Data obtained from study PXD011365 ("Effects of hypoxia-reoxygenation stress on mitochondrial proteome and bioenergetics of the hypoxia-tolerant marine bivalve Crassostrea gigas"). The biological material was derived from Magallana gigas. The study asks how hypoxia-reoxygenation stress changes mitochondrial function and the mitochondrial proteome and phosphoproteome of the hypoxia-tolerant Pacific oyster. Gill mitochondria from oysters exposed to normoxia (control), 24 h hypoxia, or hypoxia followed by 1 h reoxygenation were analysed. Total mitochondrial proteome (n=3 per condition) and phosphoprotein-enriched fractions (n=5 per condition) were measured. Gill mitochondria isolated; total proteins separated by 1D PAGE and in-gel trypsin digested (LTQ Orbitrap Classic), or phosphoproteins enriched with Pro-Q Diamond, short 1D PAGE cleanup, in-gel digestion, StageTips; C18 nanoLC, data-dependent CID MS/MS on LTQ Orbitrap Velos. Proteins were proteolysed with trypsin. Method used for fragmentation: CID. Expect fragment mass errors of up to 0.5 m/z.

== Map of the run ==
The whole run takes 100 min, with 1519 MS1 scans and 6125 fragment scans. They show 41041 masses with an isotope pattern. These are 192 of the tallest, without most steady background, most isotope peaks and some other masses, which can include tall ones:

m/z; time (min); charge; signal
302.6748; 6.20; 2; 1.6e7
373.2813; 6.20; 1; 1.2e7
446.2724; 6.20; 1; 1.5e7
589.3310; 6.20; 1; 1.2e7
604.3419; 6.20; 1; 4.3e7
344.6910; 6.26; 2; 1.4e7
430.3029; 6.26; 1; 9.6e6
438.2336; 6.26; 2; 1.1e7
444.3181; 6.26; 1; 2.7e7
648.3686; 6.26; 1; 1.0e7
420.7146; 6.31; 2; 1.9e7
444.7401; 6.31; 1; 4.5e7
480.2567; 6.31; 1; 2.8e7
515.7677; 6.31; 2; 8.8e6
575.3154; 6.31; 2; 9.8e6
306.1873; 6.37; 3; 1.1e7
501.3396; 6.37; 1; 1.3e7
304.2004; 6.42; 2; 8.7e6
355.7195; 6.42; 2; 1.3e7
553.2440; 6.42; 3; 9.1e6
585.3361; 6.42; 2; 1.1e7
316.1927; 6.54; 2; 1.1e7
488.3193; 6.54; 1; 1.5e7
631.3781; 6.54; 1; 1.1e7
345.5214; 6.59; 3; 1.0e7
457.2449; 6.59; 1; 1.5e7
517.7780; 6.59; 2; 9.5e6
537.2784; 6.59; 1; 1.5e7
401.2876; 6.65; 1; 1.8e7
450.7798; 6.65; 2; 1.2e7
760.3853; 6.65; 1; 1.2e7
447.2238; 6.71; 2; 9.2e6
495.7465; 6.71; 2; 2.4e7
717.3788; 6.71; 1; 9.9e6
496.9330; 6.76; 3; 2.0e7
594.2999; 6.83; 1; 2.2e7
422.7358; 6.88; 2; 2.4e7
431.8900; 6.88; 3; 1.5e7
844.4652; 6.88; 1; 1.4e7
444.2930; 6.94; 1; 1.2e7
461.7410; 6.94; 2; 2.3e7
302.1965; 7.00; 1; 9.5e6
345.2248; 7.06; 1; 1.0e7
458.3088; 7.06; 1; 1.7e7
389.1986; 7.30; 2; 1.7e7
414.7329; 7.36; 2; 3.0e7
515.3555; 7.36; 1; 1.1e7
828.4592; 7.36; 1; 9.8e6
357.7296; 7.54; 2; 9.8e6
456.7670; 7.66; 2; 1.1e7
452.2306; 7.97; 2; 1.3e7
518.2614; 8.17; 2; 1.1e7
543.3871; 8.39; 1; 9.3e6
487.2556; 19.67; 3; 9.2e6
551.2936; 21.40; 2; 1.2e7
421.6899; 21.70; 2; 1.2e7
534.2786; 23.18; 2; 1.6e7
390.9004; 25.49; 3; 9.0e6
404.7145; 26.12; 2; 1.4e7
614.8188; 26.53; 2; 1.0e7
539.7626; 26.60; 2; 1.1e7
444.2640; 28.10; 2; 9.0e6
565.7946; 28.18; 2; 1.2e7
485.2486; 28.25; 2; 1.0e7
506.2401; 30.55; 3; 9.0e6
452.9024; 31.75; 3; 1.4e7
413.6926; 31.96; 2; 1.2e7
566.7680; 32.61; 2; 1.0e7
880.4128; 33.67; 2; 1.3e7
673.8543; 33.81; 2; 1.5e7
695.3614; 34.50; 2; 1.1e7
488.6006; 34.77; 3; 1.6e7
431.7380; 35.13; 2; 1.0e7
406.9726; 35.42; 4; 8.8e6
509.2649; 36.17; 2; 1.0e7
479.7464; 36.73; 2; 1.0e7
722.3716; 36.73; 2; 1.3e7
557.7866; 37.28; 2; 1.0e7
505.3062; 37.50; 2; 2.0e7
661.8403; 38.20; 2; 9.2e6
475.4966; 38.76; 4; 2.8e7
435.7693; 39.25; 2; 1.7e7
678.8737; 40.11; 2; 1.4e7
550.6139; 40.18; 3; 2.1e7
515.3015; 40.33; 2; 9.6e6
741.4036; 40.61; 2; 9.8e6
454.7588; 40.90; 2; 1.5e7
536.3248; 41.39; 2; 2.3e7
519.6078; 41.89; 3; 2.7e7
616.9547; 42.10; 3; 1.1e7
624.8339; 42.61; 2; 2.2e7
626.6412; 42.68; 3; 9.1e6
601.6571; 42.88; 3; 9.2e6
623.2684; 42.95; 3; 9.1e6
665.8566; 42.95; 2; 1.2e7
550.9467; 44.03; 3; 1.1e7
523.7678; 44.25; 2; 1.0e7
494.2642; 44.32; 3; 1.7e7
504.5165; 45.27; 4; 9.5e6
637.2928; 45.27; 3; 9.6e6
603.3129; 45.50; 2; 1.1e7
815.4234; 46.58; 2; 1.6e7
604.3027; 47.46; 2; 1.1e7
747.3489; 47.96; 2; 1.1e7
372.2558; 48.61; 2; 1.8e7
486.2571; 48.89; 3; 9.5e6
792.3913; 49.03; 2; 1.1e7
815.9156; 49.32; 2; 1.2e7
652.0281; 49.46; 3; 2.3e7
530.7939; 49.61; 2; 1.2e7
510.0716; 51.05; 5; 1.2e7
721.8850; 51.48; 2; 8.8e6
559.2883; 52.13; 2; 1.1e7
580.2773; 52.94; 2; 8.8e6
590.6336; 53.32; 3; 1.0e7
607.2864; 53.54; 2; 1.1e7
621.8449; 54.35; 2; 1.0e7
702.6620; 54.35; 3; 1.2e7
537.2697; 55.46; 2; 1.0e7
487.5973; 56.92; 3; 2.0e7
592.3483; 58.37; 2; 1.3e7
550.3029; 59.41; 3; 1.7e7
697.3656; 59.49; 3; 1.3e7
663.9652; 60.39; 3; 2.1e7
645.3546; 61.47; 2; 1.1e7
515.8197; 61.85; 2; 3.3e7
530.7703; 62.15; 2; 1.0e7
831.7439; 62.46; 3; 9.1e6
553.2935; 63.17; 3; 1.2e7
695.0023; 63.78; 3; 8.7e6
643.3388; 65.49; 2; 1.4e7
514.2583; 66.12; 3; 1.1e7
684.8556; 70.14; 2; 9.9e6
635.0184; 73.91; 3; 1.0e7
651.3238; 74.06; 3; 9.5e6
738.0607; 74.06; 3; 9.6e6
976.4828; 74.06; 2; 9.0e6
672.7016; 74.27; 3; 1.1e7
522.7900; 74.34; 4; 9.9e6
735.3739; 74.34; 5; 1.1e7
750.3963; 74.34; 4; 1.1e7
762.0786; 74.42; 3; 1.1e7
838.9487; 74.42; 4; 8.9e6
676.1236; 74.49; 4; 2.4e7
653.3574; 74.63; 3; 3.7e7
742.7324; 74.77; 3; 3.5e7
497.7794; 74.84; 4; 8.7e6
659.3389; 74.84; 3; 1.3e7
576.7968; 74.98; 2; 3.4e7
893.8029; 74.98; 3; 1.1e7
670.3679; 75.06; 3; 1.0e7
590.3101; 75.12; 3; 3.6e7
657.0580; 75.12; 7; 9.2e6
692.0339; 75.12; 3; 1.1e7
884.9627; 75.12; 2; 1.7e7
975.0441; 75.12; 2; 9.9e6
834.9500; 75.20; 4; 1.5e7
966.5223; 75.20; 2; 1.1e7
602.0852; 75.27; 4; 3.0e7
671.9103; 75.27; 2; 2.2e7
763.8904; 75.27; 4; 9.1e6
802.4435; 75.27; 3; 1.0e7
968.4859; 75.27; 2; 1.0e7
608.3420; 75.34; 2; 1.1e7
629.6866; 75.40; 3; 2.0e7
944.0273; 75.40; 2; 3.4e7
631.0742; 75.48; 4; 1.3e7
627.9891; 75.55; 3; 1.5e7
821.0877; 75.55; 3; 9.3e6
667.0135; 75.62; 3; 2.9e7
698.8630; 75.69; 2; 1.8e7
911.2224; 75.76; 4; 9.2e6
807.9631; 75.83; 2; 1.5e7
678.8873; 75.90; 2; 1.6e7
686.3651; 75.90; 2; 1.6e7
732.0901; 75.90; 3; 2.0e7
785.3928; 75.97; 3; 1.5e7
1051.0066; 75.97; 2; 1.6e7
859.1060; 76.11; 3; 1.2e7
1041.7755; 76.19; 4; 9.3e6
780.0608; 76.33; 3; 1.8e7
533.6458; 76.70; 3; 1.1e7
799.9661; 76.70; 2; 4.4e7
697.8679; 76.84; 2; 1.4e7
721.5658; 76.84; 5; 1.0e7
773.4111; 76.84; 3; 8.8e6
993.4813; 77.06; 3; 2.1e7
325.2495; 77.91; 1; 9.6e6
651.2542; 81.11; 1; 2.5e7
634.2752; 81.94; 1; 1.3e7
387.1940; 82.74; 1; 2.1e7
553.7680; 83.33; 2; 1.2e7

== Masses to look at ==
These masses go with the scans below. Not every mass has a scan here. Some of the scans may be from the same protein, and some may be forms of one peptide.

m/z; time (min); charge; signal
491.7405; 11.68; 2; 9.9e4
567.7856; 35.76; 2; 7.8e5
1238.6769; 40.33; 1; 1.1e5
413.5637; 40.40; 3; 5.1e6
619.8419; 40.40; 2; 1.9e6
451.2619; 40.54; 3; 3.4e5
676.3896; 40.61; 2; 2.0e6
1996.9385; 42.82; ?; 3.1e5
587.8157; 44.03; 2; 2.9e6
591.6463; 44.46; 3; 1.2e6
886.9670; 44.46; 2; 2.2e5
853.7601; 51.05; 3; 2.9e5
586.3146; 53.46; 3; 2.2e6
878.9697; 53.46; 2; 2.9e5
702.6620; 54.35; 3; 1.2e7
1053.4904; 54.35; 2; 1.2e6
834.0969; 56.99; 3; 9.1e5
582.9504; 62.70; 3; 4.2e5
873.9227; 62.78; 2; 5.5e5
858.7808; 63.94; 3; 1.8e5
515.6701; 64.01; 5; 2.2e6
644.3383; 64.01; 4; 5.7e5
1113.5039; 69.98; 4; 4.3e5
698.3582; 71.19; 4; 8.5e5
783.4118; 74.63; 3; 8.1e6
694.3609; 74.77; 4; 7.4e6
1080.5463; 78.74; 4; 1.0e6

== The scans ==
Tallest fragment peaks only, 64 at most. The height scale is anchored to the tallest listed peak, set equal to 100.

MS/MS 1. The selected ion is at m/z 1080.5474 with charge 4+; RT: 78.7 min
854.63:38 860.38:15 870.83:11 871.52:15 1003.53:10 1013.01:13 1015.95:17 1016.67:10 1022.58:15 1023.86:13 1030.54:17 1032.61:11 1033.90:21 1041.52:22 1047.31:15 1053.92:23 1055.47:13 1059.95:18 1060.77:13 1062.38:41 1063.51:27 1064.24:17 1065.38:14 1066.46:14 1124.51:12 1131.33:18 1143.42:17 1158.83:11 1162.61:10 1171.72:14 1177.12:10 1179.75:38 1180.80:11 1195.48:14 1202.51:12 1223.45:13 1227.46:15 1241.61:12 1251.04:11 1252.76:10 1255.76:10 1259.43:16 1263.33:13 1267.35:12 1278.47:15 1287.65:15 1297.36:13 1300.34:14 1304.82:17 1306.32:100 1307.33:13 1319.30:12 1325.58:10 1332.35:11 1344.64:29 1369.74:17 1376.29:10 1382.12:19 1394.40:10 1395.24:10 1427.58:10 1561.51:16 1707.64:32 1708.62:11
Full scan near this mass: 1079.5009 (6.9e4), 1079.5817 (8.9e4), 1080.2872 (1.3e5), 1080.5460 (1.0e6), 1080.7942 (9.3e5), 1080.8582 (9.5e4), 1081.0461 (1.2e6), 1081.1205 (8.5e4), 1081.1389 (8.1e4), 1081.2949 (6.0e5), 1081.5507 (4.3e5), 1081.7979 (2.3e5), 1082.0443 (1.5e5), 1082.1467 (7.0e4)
Peak annotations:
1179.75,y9
1306.32,y22++
860.38,b8
1030.54,b10 +GI
1707.64,b17
854.63,b17++
1223.45,b24++
1287.65,b25++ +E
1162.61,y9-NH3
1180.80,y9 13C
1708.62,b17 13C
Best match: NLVGVDYVGIGADYDGVPELVEGLEDVSTYPYLFEELIR picked at isotope +1 (about even, 60%)

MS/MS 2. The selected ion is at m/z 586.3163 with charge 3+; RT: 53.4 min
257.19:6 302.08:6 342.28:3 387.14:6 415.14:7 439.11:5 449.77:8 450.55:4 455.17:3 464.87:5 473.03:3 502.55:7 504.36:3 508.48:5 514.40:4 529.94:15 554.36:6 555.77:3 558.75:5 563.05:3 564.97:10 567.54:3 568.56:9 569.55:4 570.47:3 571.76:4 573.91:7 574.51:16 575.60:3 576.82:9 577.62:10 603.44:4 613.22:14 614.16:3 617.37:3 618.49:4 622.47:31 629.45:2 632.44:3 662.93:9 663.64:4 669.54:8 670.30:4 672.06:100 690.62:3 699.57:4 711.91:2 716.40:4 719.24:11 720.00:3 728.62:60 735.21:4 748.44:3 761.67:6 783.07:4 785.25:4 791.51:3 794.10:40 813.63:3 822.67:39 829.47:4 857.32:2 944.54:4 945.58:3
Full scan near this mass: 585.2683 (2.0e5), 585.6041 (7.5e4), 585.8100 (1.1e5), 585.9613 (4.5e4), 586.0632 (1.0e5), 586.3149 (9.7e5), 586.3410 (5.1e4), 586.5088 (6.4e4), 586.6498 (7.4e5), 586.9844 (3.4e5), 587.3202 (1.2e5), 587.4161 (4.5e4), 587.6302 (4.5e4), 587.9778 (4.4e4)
Peak annotations:
504.36,y4
603.44,y5 +V
791.51,y7 +TS
564.97,y10++ +LSH
622.47,y11++ +D
672.06,y12++ +V
728.62,y13++ +I
794.10,y14++ +M
529.94,y14+++
822.67,y15++ +G
514.40,b5
629.45,b6 +D
829.47,b8 +LS
577.62,b11++ +HTS
613.22,y11-H2O++
662.93,y12-H2O++
719.24,y13-H2O++
Best match: LGMIVDLSHTSVQTQK (almost certain, 99%)

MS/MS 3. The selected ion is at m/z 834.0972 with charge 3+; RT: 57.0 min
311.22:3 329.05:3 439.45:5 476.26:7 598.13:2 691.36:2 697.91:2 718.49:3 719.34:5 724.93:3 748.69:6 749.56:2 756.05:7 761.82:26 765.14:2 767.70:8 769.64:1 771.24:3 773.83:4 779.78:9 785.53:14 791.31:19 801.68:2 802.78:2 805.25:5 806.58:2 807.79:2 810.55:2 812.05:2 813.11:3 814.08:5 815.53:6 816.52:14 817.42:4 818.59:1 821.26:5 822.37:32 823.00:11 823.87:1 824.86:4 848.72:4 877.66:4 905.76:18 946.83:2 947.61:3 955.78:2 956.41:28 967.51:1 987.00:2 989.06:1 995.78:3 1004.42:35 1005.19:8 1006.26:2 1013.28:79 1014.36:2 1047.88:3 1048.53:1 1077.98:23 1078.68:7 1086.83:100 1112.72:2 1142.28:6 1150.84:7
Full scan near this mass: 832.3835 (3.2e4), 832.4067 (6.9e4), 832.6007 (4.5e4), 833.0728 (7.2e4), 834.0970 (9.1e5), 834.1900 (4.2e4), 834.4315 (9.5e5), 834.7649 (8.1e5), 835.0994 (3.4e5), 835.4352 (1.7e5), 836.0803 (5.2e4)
Peak annotations:
697.91,y12++
905.76,y16++
956.41,y17++ +T
1013.28,y18++ +N
1086.83,y19++ +F
791.31,y21+++ +AQ
329.05,b3 +(ac)-SAQ
476.26,b4 +F
691.36,b6 +NT
805.25,b7 +N
761.82,y20-NH3+++ or y20-H2O+++
1004.42,y18-H2O++ or y18-NH3++
1077.98,y19-NH3++ or y19-H2O++
Best match: (ac)-SAQFNTNSLTSLTTDKPTTFRK (almost certain, 99%)

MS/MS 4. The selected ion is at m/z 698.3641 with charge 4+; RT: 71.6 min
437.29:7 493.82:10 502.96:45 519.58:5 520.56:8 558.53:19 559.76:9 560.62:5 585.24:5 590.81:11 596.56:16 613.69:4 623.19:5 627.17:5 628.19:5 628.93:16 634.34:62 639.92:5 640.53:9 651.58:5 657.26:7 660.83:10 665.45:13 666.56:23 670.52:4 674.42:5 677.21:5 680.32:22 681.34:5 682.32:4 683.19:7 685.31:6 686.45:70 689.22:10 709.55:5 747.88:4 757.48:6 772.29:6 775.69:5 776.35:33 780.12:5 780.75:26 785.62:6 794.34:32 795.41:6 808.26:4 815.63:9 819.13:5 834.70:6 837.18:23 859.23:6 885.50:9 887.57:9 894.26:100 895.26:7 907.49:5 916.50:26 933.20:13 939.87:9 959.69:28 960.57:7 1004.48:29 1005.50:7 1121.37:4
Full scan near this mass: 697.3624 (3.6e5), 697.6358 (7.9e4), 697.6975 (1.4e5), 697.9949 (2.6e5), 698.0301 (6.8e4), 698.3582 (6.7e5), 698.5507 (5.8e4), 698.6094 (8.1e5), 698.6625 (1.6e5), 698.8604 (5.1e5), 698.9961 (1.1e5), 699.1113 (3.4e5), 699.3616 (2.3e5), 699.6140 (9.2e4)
Peak annotations:
437.29,y3 +M(ox)DR
665.45,y5 +DI
794.34,y6 +E
907.49,y7 +I
1004.48,y8 +P
502.96,y8++
916.50,b8
680.32,b12++
780.75,b14++ +SN
837.18,b15++ +L
558.53,b15+++
894.26,b16++ +N
596.56,b16+++
628.93,b17+++ +P
666.56,b18+++ +I
776.35,y6-H2O
795.41,y6 13C
1005.50,y8 13C
Best match: VFRDVEAVKNSLSNLNPIEDIM(ox)DR (highly likely, 90%)

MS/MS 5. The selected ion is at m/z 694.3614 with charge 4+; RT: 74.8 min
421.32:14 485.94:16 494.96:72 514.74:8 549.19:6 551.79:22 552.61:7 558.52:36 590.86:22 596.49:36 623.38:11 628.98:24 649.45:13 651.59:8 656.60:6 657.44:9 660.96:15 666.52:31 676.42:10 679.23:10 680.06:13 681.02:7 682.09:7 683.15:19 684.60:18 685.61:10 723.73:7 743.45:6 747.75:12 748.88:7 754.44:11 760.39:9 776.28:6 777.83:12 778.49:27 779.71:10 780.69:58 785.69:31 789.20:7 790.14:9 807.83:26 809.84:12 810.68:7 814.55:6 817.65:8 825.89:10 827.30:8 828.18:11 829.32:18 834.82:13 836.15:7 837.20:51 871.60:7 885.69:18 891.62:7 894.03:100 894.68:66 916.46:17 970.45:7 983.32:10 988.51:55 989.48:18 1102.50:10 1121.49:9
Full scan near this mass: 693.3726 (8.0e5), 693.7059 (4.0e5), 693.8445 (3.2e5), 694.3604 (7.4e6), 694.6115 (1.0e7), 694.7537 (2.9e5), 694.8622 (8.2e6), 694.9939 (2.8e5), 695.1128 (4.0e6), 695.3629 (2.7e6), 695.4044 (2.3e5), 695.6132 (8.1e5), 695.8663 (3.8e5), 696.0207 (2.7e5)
Relative to scan 4, this peptide measures about 16.01 Da lighter. Shared peaks include that scan's b8, b12++, b14++, b15++, b15+++, b16++, b16+++ and b18+++. Shifted by that mass: scan 4's y3 to 421.32, y5 to 649.45, y6 to 778.49, y7 to 891.62, y8 to 988.51.
Peak annotations:
421.32,y3 +MDR
649.45,y5 +DI
778.49,y6 +E
891.62,y7 +I
988.51,y8 +P
494.96,y8++
1102.50,y9 +N
817.65,b7
916.46,b8 +V
680.06,b12++
723.73,b13++ +S
780.69,b14++ +N
837.20,b15++ +L
558.52,b15+++
894.03,b16++ +N
596.49,b16+++
666.52,b18+++ +PI
1121.49,b20++ +ED
760.39,y6-H2O
828.18,b15-H2O++
989.48,y8 13C
Best match: VFRDVEAVKNSLSNLNPIEDIMDR (almost certain, 99%)

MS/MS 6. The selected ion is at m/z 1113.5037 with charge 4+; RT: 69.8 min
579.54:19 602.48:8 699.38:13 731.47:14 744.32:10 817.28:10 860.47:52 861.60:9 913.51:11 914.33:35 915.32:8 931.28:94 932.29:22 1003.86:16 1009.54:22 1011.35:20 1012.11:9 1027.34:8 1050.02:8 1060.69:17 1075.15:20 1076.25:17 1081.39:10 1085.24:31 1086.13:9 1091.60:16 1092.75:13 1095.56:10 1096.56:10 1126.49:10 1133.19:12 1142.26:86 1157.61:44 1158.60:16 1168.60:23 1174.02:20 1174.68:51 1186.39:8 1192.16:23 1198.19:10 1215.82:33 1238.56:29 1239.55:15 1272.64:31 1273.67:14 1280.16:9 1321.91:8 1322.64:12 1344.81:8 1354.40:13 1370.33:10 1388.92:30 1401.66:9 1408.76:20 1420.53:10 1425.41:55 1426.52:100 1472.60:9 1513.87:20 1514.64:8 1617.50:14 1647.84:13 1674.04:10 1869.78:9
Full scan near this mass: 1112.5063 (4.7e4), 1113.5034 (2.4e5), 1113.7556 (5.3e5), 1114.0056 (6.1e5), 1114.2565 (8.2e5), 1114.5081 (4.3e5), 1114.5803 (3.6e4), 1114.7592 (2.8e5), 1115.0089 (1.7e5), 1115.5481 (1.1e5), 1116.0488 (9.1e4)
Peak annotations:
602.48,y5
731.47,y6 +E
860.47,y7 +E
1060.69,y9 +TV
1157.61,y10 +P
579.54,y10++
1272.64,y11 +D
1401.66,y12 +E
1472.60,y13 +A
1050.02,y19++
1142.26,y21++ +PS
1215.82,y22++ +F
1280.16,y23++ +E
1344.81,y24++ +E
1408.76,y25++ +Q
1513.87,y27++ +PI
817.28,b6
931.28,b7 +N
1354.40,b11
1647.84,b29++
914.33,b7-NH3
1425.41,b12 or b25++
861.60,y7 13C
915.32,b7-NH3 13C
932.29,b7 13C
1158.60,y10 13C
1273.67,y11 13C
Best match: YNM(ox)DNYNPPQTAPIQEEFPSGPEITEAEDPTVEEENALR (highly likely, 90%)

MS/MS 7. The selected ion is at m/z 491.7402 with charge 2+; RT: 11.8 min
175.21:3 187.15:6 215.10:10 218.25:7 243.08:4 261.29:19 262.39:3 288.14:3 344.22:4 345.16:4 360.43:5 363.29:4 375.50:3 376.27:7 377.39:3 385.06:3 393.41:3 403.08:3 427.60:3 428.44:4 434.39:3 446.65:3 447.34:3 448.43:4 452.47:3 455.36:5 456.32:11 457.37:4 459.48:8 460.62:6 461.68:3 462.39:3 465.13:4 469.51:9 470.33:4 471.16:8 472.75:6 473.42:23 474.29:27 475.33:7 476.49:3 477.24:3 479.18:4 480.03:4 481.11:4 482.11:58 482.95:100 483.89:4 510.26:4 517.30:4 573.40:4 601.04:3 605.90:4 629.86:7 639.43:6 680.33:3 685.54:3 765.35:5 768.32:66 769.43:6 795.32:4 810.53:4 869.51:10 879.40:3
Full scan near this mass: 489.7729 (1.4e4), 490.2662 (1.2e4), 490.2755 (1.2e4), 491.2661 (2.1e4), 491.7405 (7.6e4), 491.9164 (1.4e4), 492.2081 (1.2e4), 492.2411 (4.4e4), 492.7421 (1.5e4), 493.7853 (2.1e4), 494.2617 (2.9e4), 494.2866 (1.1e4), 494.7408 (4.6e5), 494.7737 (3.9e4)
Peak annotations:
218.25,y2 +AK
510.26,y4 +YE
639.43,y5 +E
768.32,y6 +E
869.51,y7 +T
215.10,b2 +LT
344.22,b3 +E
473.42,b4 +E
765.35,b6 +YE
455.36,b4-H2O
187.15,a2
482.95,p-H2O++
769.43,y6 13C
Best match: LTEEYEAK (highly likely, 95%)

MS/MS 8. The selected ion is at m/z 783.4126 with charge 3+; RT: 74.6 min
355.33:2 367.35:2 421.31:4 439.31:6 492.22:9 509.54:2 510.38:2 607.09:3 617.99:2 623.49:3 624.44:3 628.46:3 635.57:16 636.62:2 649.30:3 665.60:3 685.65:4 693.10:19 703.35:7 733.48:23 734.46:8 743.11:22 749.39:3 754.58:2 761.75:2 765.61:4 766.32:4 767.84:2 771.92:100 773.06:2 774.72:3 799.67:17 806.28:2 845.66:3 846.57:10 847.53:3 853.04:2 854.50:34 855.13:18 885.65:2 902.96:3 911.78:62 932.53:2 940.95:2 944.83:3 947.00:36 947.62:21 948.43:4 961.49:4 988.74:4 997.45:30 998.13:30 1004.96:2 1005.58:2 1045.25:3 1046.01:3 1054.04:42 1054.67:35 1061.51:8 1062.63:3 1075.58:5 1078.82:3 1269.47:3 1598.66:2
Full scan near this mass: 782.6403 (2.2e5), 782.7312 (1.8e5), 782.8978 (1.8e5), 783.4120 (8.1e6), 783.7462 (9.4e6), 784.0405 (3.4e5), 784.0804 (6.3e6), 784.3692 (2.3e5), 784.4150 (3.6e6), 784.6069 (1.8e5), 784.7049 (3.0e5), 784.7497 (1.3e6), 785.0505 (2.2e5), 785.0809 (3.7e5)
Peak annotations:
733.48,y5
367.35,y5++
846.57,y6 +L
961.49,y7 +D
1075.58,y8 +N
607.09,y9++ +H
635.57,y10++ +G
693.10,y11++ +D
749.39,y12++ +I
854.50,y14++ +PL
911.78,y15++ +N
947.00,y16++ +A
997.45,y17++ +T
665.60,y17+++
1054.04,y18++ +L
355.33,b3 +QLL
845.66,y14-H2O++
988.74,y17-H2O++
1045.25,y18-H2O++
439.31,b4-NH3
510.38,b5-NH3
623.49,b6-H2O
628.46,b12-H2O++
743.11,b14-H2O++
799.67,b15-H2O++
1078.82,b19-H2O++
734.46,y5 13C
847.53,y6 13C
Best match: QLLTANPLIDGHNDLPWQFR (almost certain, 99%)

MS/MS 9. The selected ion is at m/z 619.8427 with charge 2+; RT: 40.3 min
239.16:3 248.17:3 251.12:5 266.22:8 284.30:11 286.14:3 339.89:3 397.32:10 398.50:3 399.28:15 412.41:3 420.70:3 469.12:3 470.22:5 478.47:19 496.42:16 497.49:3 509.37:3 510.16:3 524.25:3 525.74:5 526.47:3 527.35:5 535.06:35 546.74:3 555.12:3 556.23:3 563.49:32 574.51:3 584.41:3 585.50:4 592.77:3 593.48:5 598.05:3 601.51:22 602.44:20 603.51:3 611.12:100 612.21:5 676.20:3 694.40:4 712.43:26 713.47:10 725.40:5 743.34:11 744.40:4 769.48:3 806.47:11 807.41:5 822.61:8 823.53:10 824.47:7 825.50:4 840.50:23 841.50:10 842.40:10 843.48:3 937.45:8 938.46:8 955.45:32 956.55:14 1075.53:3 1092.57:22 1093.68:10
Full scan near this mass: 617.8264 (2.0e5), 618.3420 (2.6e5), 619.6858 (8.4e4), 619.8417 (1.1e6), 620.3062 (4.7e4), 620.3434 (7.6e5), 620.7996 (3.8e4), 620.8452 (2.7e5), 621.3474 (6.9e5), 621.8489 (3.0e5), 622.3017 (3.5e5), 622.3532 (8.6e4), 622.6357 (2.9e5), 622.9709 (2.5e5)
Peak annotations:
397.32,y3 +IHK
496.42,y4 +V
712.43,y6 +TD
840.50,y7 +Q
955.45,y8 +D
535.06,y9++ +L
563.49,y10++ +G
399.28,b4
527.35,b5 +Q
743.34,b7 +TD
1092.57,b10 +VIH
593.48,y5-H2O
694.40,y6-H2O
822.61,y7-H2O
823.53,y7-NH3
509.37,b5-H2O
725.40,b7-H2O
1075.53,b10-NH3
266.22,b3-H2O or y2-H2O
284.30,b3 or y2
478.47,y8++ or y4-H2O
937.45,b9-H2O or y8-H2O
611.12,p-H2O++
398.50,y3 13C
497.49,y4 13C
713.47,y6 13C
744.40,b7 13C
841.50,y7 13C
956.55,y8 13C
1093.68,b10 13C
Best match: LGLDQTDVIHK (almost certain, 99%)

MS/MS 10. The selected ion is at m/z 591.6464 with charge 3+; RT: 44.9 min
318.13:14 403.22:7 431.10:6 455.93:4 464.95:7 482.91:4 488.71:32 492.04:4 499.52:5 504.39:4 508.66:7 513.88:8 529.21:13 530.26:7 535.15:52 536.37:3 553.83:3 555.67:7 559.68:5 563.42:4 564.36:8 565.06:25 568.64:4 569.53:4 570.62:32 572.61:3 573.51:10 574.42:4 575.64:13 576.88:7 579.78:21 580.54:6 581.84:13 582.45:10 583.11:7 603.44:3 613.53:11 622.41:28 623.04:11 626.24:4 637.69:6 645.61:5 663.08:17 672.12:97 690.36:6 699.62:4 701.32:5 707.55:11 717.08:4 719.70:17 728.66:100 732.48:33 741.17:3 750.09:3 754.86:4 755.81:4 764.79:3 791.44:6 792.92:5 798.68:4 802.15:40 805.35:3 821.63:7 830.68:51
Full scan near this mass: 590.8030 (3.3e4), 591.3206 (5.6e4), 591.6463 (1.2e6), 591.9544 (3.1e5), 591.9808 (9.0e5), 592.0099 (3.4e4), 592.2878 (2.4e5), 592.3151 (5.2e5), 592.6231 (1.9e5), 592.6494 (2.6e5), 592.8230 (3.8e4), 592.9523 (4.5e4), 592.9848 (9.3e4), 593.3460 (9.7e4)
Compared with scan 2, the neutral mass is about 15.99 Da heavier. The peaks in common include scan 2's y4, y5, y7, y10++, y11++, y12++ and y13++. Shifted by that mass, divided by the ion's charge: that scan's y14++ to 802.15, y14+++ to 535.15, y15++ to 830.68.
Peak annotations:
504.39,y4
603.44,y5 +V
791.44,y7 +TS
565.06,y10++ +LSH
622.41,y11++ +D
672.12,y12++ +V
728.66,y13++ +I
802.15,y14++ +M(ox)
535.15,y14+++
830.68,y15++ +G
318.13,b3 +LGM(ox)
431.10,b4 +I
613.53,y11-H2O++
663.08,y12-H2O++
Best match: LGM(ox)IVDLSHTSVQTQK (almost certain, 99%)

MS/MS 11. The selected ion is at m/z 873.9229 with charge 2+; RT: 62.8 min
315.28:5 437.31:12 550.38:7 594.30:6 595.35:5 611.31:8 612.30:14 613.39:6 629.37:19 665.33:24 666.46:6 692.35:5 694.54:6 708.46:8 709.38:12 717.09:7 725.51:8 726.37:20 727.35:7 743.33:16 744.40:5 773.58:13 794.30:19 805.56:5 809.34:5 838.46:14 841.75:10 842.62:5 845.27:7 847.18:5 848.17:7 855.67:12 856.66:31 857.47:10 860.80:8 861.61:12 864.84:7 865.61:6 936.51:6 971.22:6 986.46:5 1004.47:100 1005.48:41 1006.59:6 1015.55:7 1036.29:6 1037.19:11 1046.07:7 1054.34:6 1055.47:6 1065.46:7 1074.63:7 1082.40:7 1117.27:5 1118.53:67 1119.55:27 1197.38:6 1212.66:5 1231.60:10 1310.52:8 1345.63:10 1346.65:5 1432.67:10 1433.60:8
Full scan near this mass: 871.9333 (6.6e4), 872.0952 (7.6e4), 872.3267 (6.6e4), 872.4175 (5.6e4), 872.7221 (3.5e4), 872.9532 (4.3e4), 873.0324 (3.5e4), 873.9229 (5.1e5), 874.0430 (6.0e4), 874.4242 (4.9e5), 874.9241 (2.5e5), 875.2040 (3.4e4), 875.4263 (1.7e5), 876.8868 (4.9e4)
Relative to scan 4, the neutral mass is about 1043.60 Da lighter. Shared peaks include scan 4's y3, y5, y6 and y8.
Peak annotations:
437.31,y3 +M(ox)DR
550.38,y4 +I
665.33,y5 +D
794.30,y6 +E
1004.47,y8 +PI
1118.53,y9 +N
1231.60,y10 +L
1345.63,y11 +N
1432.67,y12 +S
773.58,y13++ +L
315.28,b3 +NSL
629.37,b6 +SNL
743.33,b7 +N
1310.52,b12
986.46,y8-H2O
611.31,b6-H2O
612.30,b6-NH3
725.51,b7-H2O
726.37,b7-NH3
936.51,b9-NH3
1065.46,b10-NH3
613.39,b6-NH3 13C
666.46,y5 13C
727.35,b7-NH3 13C
744.40,b7 13C
1005.48,y8 13C
1119.55,y9 13C
1346.65,y11 13C
1433.60,y12 13C
Best match: NSLSNLNPIEDIM(ox)DR (almost certain, 99%)

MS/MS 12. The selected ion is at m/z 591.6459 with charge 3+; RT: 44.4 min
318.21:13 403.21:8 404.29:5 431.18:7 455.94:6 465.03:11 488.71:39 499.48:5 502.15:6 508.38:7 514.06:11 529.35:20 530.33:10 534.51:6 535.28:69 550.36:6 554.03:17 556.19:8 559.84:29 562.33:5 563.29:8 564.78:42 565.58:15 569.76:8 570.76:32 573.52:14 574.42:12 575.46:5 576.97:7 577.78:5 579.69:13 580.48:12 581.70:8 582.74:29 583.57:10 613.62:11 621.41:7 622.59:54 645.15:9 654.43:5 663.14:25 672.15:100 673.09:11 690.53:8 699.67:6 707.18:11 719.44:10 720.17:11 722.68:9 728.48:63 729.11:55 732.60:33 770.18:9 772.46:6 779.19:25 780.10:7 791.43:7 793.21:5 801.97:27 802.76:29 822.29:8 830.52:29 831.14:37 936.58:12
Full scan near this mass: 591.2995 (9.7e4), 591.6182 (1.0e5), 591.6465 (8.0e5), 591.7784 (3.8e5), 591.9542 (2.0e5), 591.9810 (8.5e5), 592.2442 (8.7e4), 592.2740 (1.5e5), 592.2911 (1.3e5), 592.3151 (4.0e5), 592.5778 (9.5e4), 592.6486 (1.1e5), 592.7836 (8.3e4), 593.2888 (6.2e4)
Same precursor as scan 10 and at about the same time. Recurring here: scan 10's y7, y10++, y11++, y12++, y13++, y14++, y14+++ and y15++.
Peak annotations:
791.43,y7
465.03,y8++ +H
508.38,y9++ +S
564.78,y10++ +L
622.59,y11++ +D
672.15,y12++ +V
728.48,y13++ +I
801.97,y14++ +M(ox)
535.28,y14+++
830.52,y15++ +G
318.21,b3 +LGM(ox)
431.18,b4 +I
645.15,b6 +VD
403.21,a4
Best match: LGM(ox)IVDLSHTSVQTQK (almost certain, 99%)

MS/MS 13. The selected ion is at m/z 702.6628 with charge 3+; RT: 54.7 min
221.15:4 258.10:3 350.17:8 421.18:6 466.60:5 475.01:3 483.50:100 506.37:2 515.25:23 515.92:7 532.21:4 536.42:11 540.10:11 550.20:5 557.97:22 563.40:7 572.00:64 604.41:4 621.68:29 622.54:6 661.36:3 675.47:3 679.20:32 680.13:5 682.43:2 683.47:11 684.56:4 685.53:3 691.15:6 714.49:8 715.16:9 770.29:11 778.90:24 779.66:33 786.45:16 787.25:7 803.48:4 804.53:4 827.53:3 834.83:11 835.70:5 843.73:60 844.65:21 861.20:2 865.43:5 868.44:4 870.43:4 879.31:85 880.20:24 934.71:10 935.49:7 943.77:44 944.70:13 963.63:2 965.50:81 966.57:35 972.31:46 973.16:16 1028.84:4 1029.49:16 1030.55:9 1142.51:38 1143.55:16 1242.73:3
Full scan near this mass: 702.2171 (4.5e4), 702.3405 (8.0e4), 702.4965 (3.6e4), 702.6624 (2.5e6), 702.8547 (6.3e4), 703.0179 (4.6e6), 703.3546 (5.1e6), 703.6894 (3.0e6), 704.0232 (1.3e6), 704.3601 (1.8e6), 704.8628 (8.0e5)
Peak annotations:
604.41,y5
675.47,y6 +A
803.48,y7 +Q
540.10,y9++ +FK
621.68,y10++ +Y
221.15,b2 +YG
350.17,b3 +E
421.18,b4 +A
550.20,b5 +E
679.20,b6 +E
786.45,y7-NH3
532.21,b5-H2O
661.36,b6-H2O
680.13,b6 13C
Best match: YGEAEEANYFKQANELTK picked at isotope +1 (highly likely, 90%)

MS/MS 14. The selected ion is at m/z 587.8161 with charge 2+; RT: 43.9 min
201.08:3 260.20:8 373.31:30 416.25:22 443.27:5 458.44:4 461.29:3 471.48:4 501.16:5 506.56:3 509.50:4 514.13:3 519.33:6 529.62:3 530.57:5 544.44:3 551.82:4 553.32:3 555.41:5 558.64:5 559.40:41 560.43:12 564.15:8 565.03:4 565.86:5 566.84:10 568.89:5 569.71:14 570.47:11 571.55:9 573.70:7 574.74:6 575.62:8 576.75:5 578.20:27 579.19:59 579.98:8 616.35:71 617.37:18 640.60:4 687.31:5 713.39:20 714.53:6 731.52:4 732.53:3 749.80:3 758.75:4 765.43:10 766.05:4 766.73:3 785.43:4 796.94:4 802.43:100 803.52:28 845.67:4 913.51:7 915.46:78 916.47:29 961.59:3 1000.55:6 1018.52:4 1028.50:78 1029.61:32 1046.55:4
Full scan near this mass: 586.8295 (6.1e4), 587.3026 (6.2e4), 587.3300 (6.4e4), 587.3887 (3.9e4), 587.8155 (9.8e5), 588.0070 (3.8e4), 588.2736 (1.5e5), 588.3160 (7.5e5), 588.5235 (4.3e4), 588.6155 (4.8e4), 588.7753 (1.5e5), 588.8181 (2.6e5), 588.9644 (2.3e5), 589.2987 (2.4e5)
Peak annotations:
260.20,y2 +IK
373.31,y3 +L
559.40,y5 +AD
961.59,y8 +WTD
1018.52,y9 +G
616.35,b5
687.31,b6 +A
802.43,b7 +D
915.46,b8 +L
1028.50,b9 +I
785.43,b7-NH3
579.19,p-H2O++
560.43,y5 13C
617.37,b5 13C
803.52,b7 13C
916.47,b8 13C
1029.61,b9 13C
Best match: RGWTDADLIK (almost certain, 99%)

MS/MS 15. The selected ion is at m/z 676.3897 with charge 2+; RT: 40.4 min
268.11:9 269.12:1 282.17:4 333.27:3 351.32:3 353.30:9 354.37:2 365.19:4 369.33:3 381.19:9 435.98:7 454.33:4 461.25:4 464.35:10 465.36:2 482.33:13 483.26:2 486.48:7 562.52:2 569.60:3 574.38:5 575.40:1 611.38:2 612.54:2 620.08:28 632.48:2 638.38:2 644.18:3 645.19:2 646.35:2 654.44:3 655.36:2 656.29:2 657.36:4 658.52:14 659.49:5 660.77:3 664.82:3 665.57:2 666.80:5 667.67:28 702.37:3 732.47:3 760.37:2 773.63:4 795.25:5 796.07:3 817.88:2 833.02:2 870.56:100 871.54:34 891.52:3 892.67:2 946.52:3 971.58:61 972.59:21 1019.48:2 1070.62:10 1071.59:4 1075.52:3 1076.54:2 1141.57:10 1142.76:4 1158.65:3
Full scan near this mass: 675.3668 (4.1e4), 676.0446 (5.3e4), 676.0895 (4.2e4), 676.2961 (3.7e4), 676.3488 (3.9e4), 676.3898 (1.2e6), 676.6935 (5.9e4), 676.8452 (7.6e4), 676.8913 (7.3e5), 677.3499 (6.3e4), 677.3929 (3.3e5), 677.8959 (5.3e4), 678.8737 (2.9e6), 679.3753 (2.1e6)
Peak annotations:
333.27,y3 +SAR
461.25,y4 +Q
574.38,y5 +I
702.37,y6 +Q
870.56,y8 +PA
971.58,y9 +T
486.48,y9++
1070.62,y10 +V
1141.57,y11 +A
620.08,y12++ +P
282.17,b3 +LPA
381.19,b4 +V
482.33,b5 +T
891.52,b9
464.35,b5-H2O
353.30,a4
454.33,a5
667.67,p-H2O++
465.36,b5-H2O 13C
483.26,b5 13C
575.40,y5 13C
871.54,y8 13C
892.67,b9 13C
972.59,y9 13C
1071.59,y10 13C
1142.76,y11 13C
Best match: LPAVTPAQIQSAR (almost certain, 99%)

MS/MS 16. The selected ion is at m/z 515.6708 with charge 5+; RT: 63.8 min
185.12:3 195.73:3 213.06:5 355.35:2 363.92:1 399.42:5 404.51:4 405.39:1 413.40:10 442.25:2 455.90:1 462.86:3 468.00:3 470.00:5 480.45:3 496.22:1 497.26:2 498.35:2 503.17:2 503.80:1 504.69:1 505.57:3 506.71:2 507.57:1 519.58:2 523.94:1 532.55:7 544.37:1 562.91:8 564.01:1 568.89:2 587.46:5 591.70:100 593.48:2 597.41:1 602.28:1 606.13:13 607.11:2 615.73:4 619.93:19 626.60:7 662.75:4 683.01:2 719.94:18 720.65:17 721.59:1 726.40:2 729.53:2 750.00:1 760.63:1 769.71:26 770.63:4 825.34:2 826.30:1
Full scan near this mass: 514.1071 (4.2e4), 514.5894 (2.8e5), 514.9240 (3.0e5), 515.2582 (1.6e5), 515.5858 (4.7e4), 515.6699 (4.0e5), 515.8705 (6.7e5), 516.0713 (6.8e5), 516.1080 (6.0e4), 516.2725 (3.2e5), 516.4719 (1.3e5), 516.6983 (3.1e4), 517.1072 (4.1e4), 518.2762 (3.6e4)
Peak annotations:
195.73,y3++ +SKR
720.65,y6 +SKD
468.00,y8++ +DV
532.55,y9++ +E
606.13,y10++ +F
662.75,y11++ +I
719.94,y12++ +D
480.45,y12+++
769.71,y13++ +V
213.06,b2 +VL
470.00,b8++
626.60,b11++ +VVD
683.01,b12++ +I
185.12,a2
721.59,y6 13C
Best match: VLDERPNNVVDIFEDVSKDSKR (almost certain, 99%)

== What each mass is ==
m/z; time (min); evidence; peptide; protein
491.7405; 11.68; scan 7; LTEEYEAK; Kinesin-like protein (A0A8W8J8Y6)
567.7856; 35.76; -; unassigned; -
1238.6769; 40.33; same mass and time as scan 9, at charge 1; LGLDQTDVIHK; Dipeptidase (A0A8W8M9K6)
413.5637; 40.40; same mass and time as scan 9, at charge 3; LGLDQTDVIHK; Dipeptidase (A0A8W8M9K6)
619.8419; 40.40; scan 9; LGLDQTDVIHK; Dipeptidase (A0A8W8M9K6)
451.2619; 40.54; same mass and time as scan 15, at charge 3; LPAVTPAQIQSAR; Radial spoke head protein 4-like protein A (K1RSP5)
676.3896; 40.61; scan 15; LPAVTPAQIQSAR; Radial spoke head protein 4-like protein A (K1RSP5)
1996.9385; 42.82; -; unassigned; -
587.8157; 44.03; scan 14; RGWTDADLIK; Dipeptidase (A0A8W8M9K6)
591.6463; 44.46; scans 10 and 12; LGM(ox)IVDLSHTSVQTQK; Dipeptidase (A0A8W8M9K6)
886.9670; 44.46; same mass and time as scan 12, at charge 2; LGM(ox)IVDLSHTSVQTQK; Dipeptidase (A0A8W8M9K6)
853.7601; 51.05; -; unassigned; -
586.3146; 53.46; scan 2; LGMIVDLSHTSVQTQK; Dipeptidase (A0A8W8M9K6)
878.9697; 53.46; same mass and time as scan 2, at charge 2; LGMIVDLSHTSVQTQK; Dipeptidase (A0A8W8M9K6)
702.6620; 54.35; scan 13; YGEAEEANYFKQANELTK picked at isotope +1; NADH-ubiquinone oxidoreductase 75 kDa subunit, mitochondrial (A0A8W8M7J7)
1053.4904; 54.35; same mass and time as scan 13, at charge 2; YGEAEEANYFKQANELTK picked at isotope +1; NADH-ubiquinone oxidoreductase 75 kDa subunit, mitochondrial (A0A8W8M7J7)
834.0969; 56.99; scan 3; (ac)-SAQFNTNSLTSLTTDKPTTFRK; Dipeptidase (A0A8W8M9K6)
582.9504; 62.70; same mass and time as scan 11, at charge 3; NSLSNLNPIEDIM(ox)DR; Dipeptidase (A0A8W8M9K6)
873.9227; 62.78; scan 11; NSLSNLNPIEDIM(ox)DR; Dipeptidase (A0A8W8M9K6)
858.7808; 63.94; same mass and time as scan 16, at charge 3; VLDERPNNVVDIFEDVSKDSKR; Radial spoke head protein 4-like protein A (K1RSP5)
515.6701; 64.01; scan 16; VLDERPNNVVDIFEDVSKDSKR; Radial spoke head protein 4-like protein A (K1RSP5)
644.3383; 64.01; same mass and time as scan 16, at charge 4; VLDERPNNVVDIFEDVSKDSKR; Radial spoke head protein 4-like protein A (K1RSP5)
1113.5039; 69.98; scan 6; YNM(ox)DNYNPPQTAPIQEEFPSGPEITEAEDPTVEEENALR; Radial spoke head protein 4-like protein A (K1RSP5)
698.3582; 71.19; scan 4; VFRDVEAVKNSLSNLNPIEDIM(ox)DR; Dipeptidase (A0A8W8M9K6)
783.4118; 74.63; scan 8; QLLTANPLIDGHNDLPWQFR; Dipeptidase (A0A8W8M9K6)
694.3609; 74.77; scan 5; VFRDVEAVKNSLSNLNPIEDIMDR; Dipeptidase (A0A8W8M9K6)
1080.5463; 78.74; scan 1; NLVGVDYVGIGADYDGVPELVEGLEDVSTYPYLFEELIR picked at isotope +1 (uncertain); Dipeptidase (A0A8W8M9K6), if the peptide is right

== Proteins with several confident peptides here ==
- Scans 2, 3, 4, 5, 8, 9, 10, 11, 12 and 14: 7 peptides of Dipeptidase (A0A8W8M9K6, Magallana gigas). These scans cover residues 9-30, 85-104, 173-183, 280-295, 408-417 and 426-449 of its 460 residues. Scan 1 may belong here too.
- Scans 6, 15 and 16: 3 peptides of Radial spoke head protein 4-like protein A (CGI_10022074, K1RSP5, Magallana gigas). These scans cover residues 46-67, 255-267 and 480-518 of its 543 residues.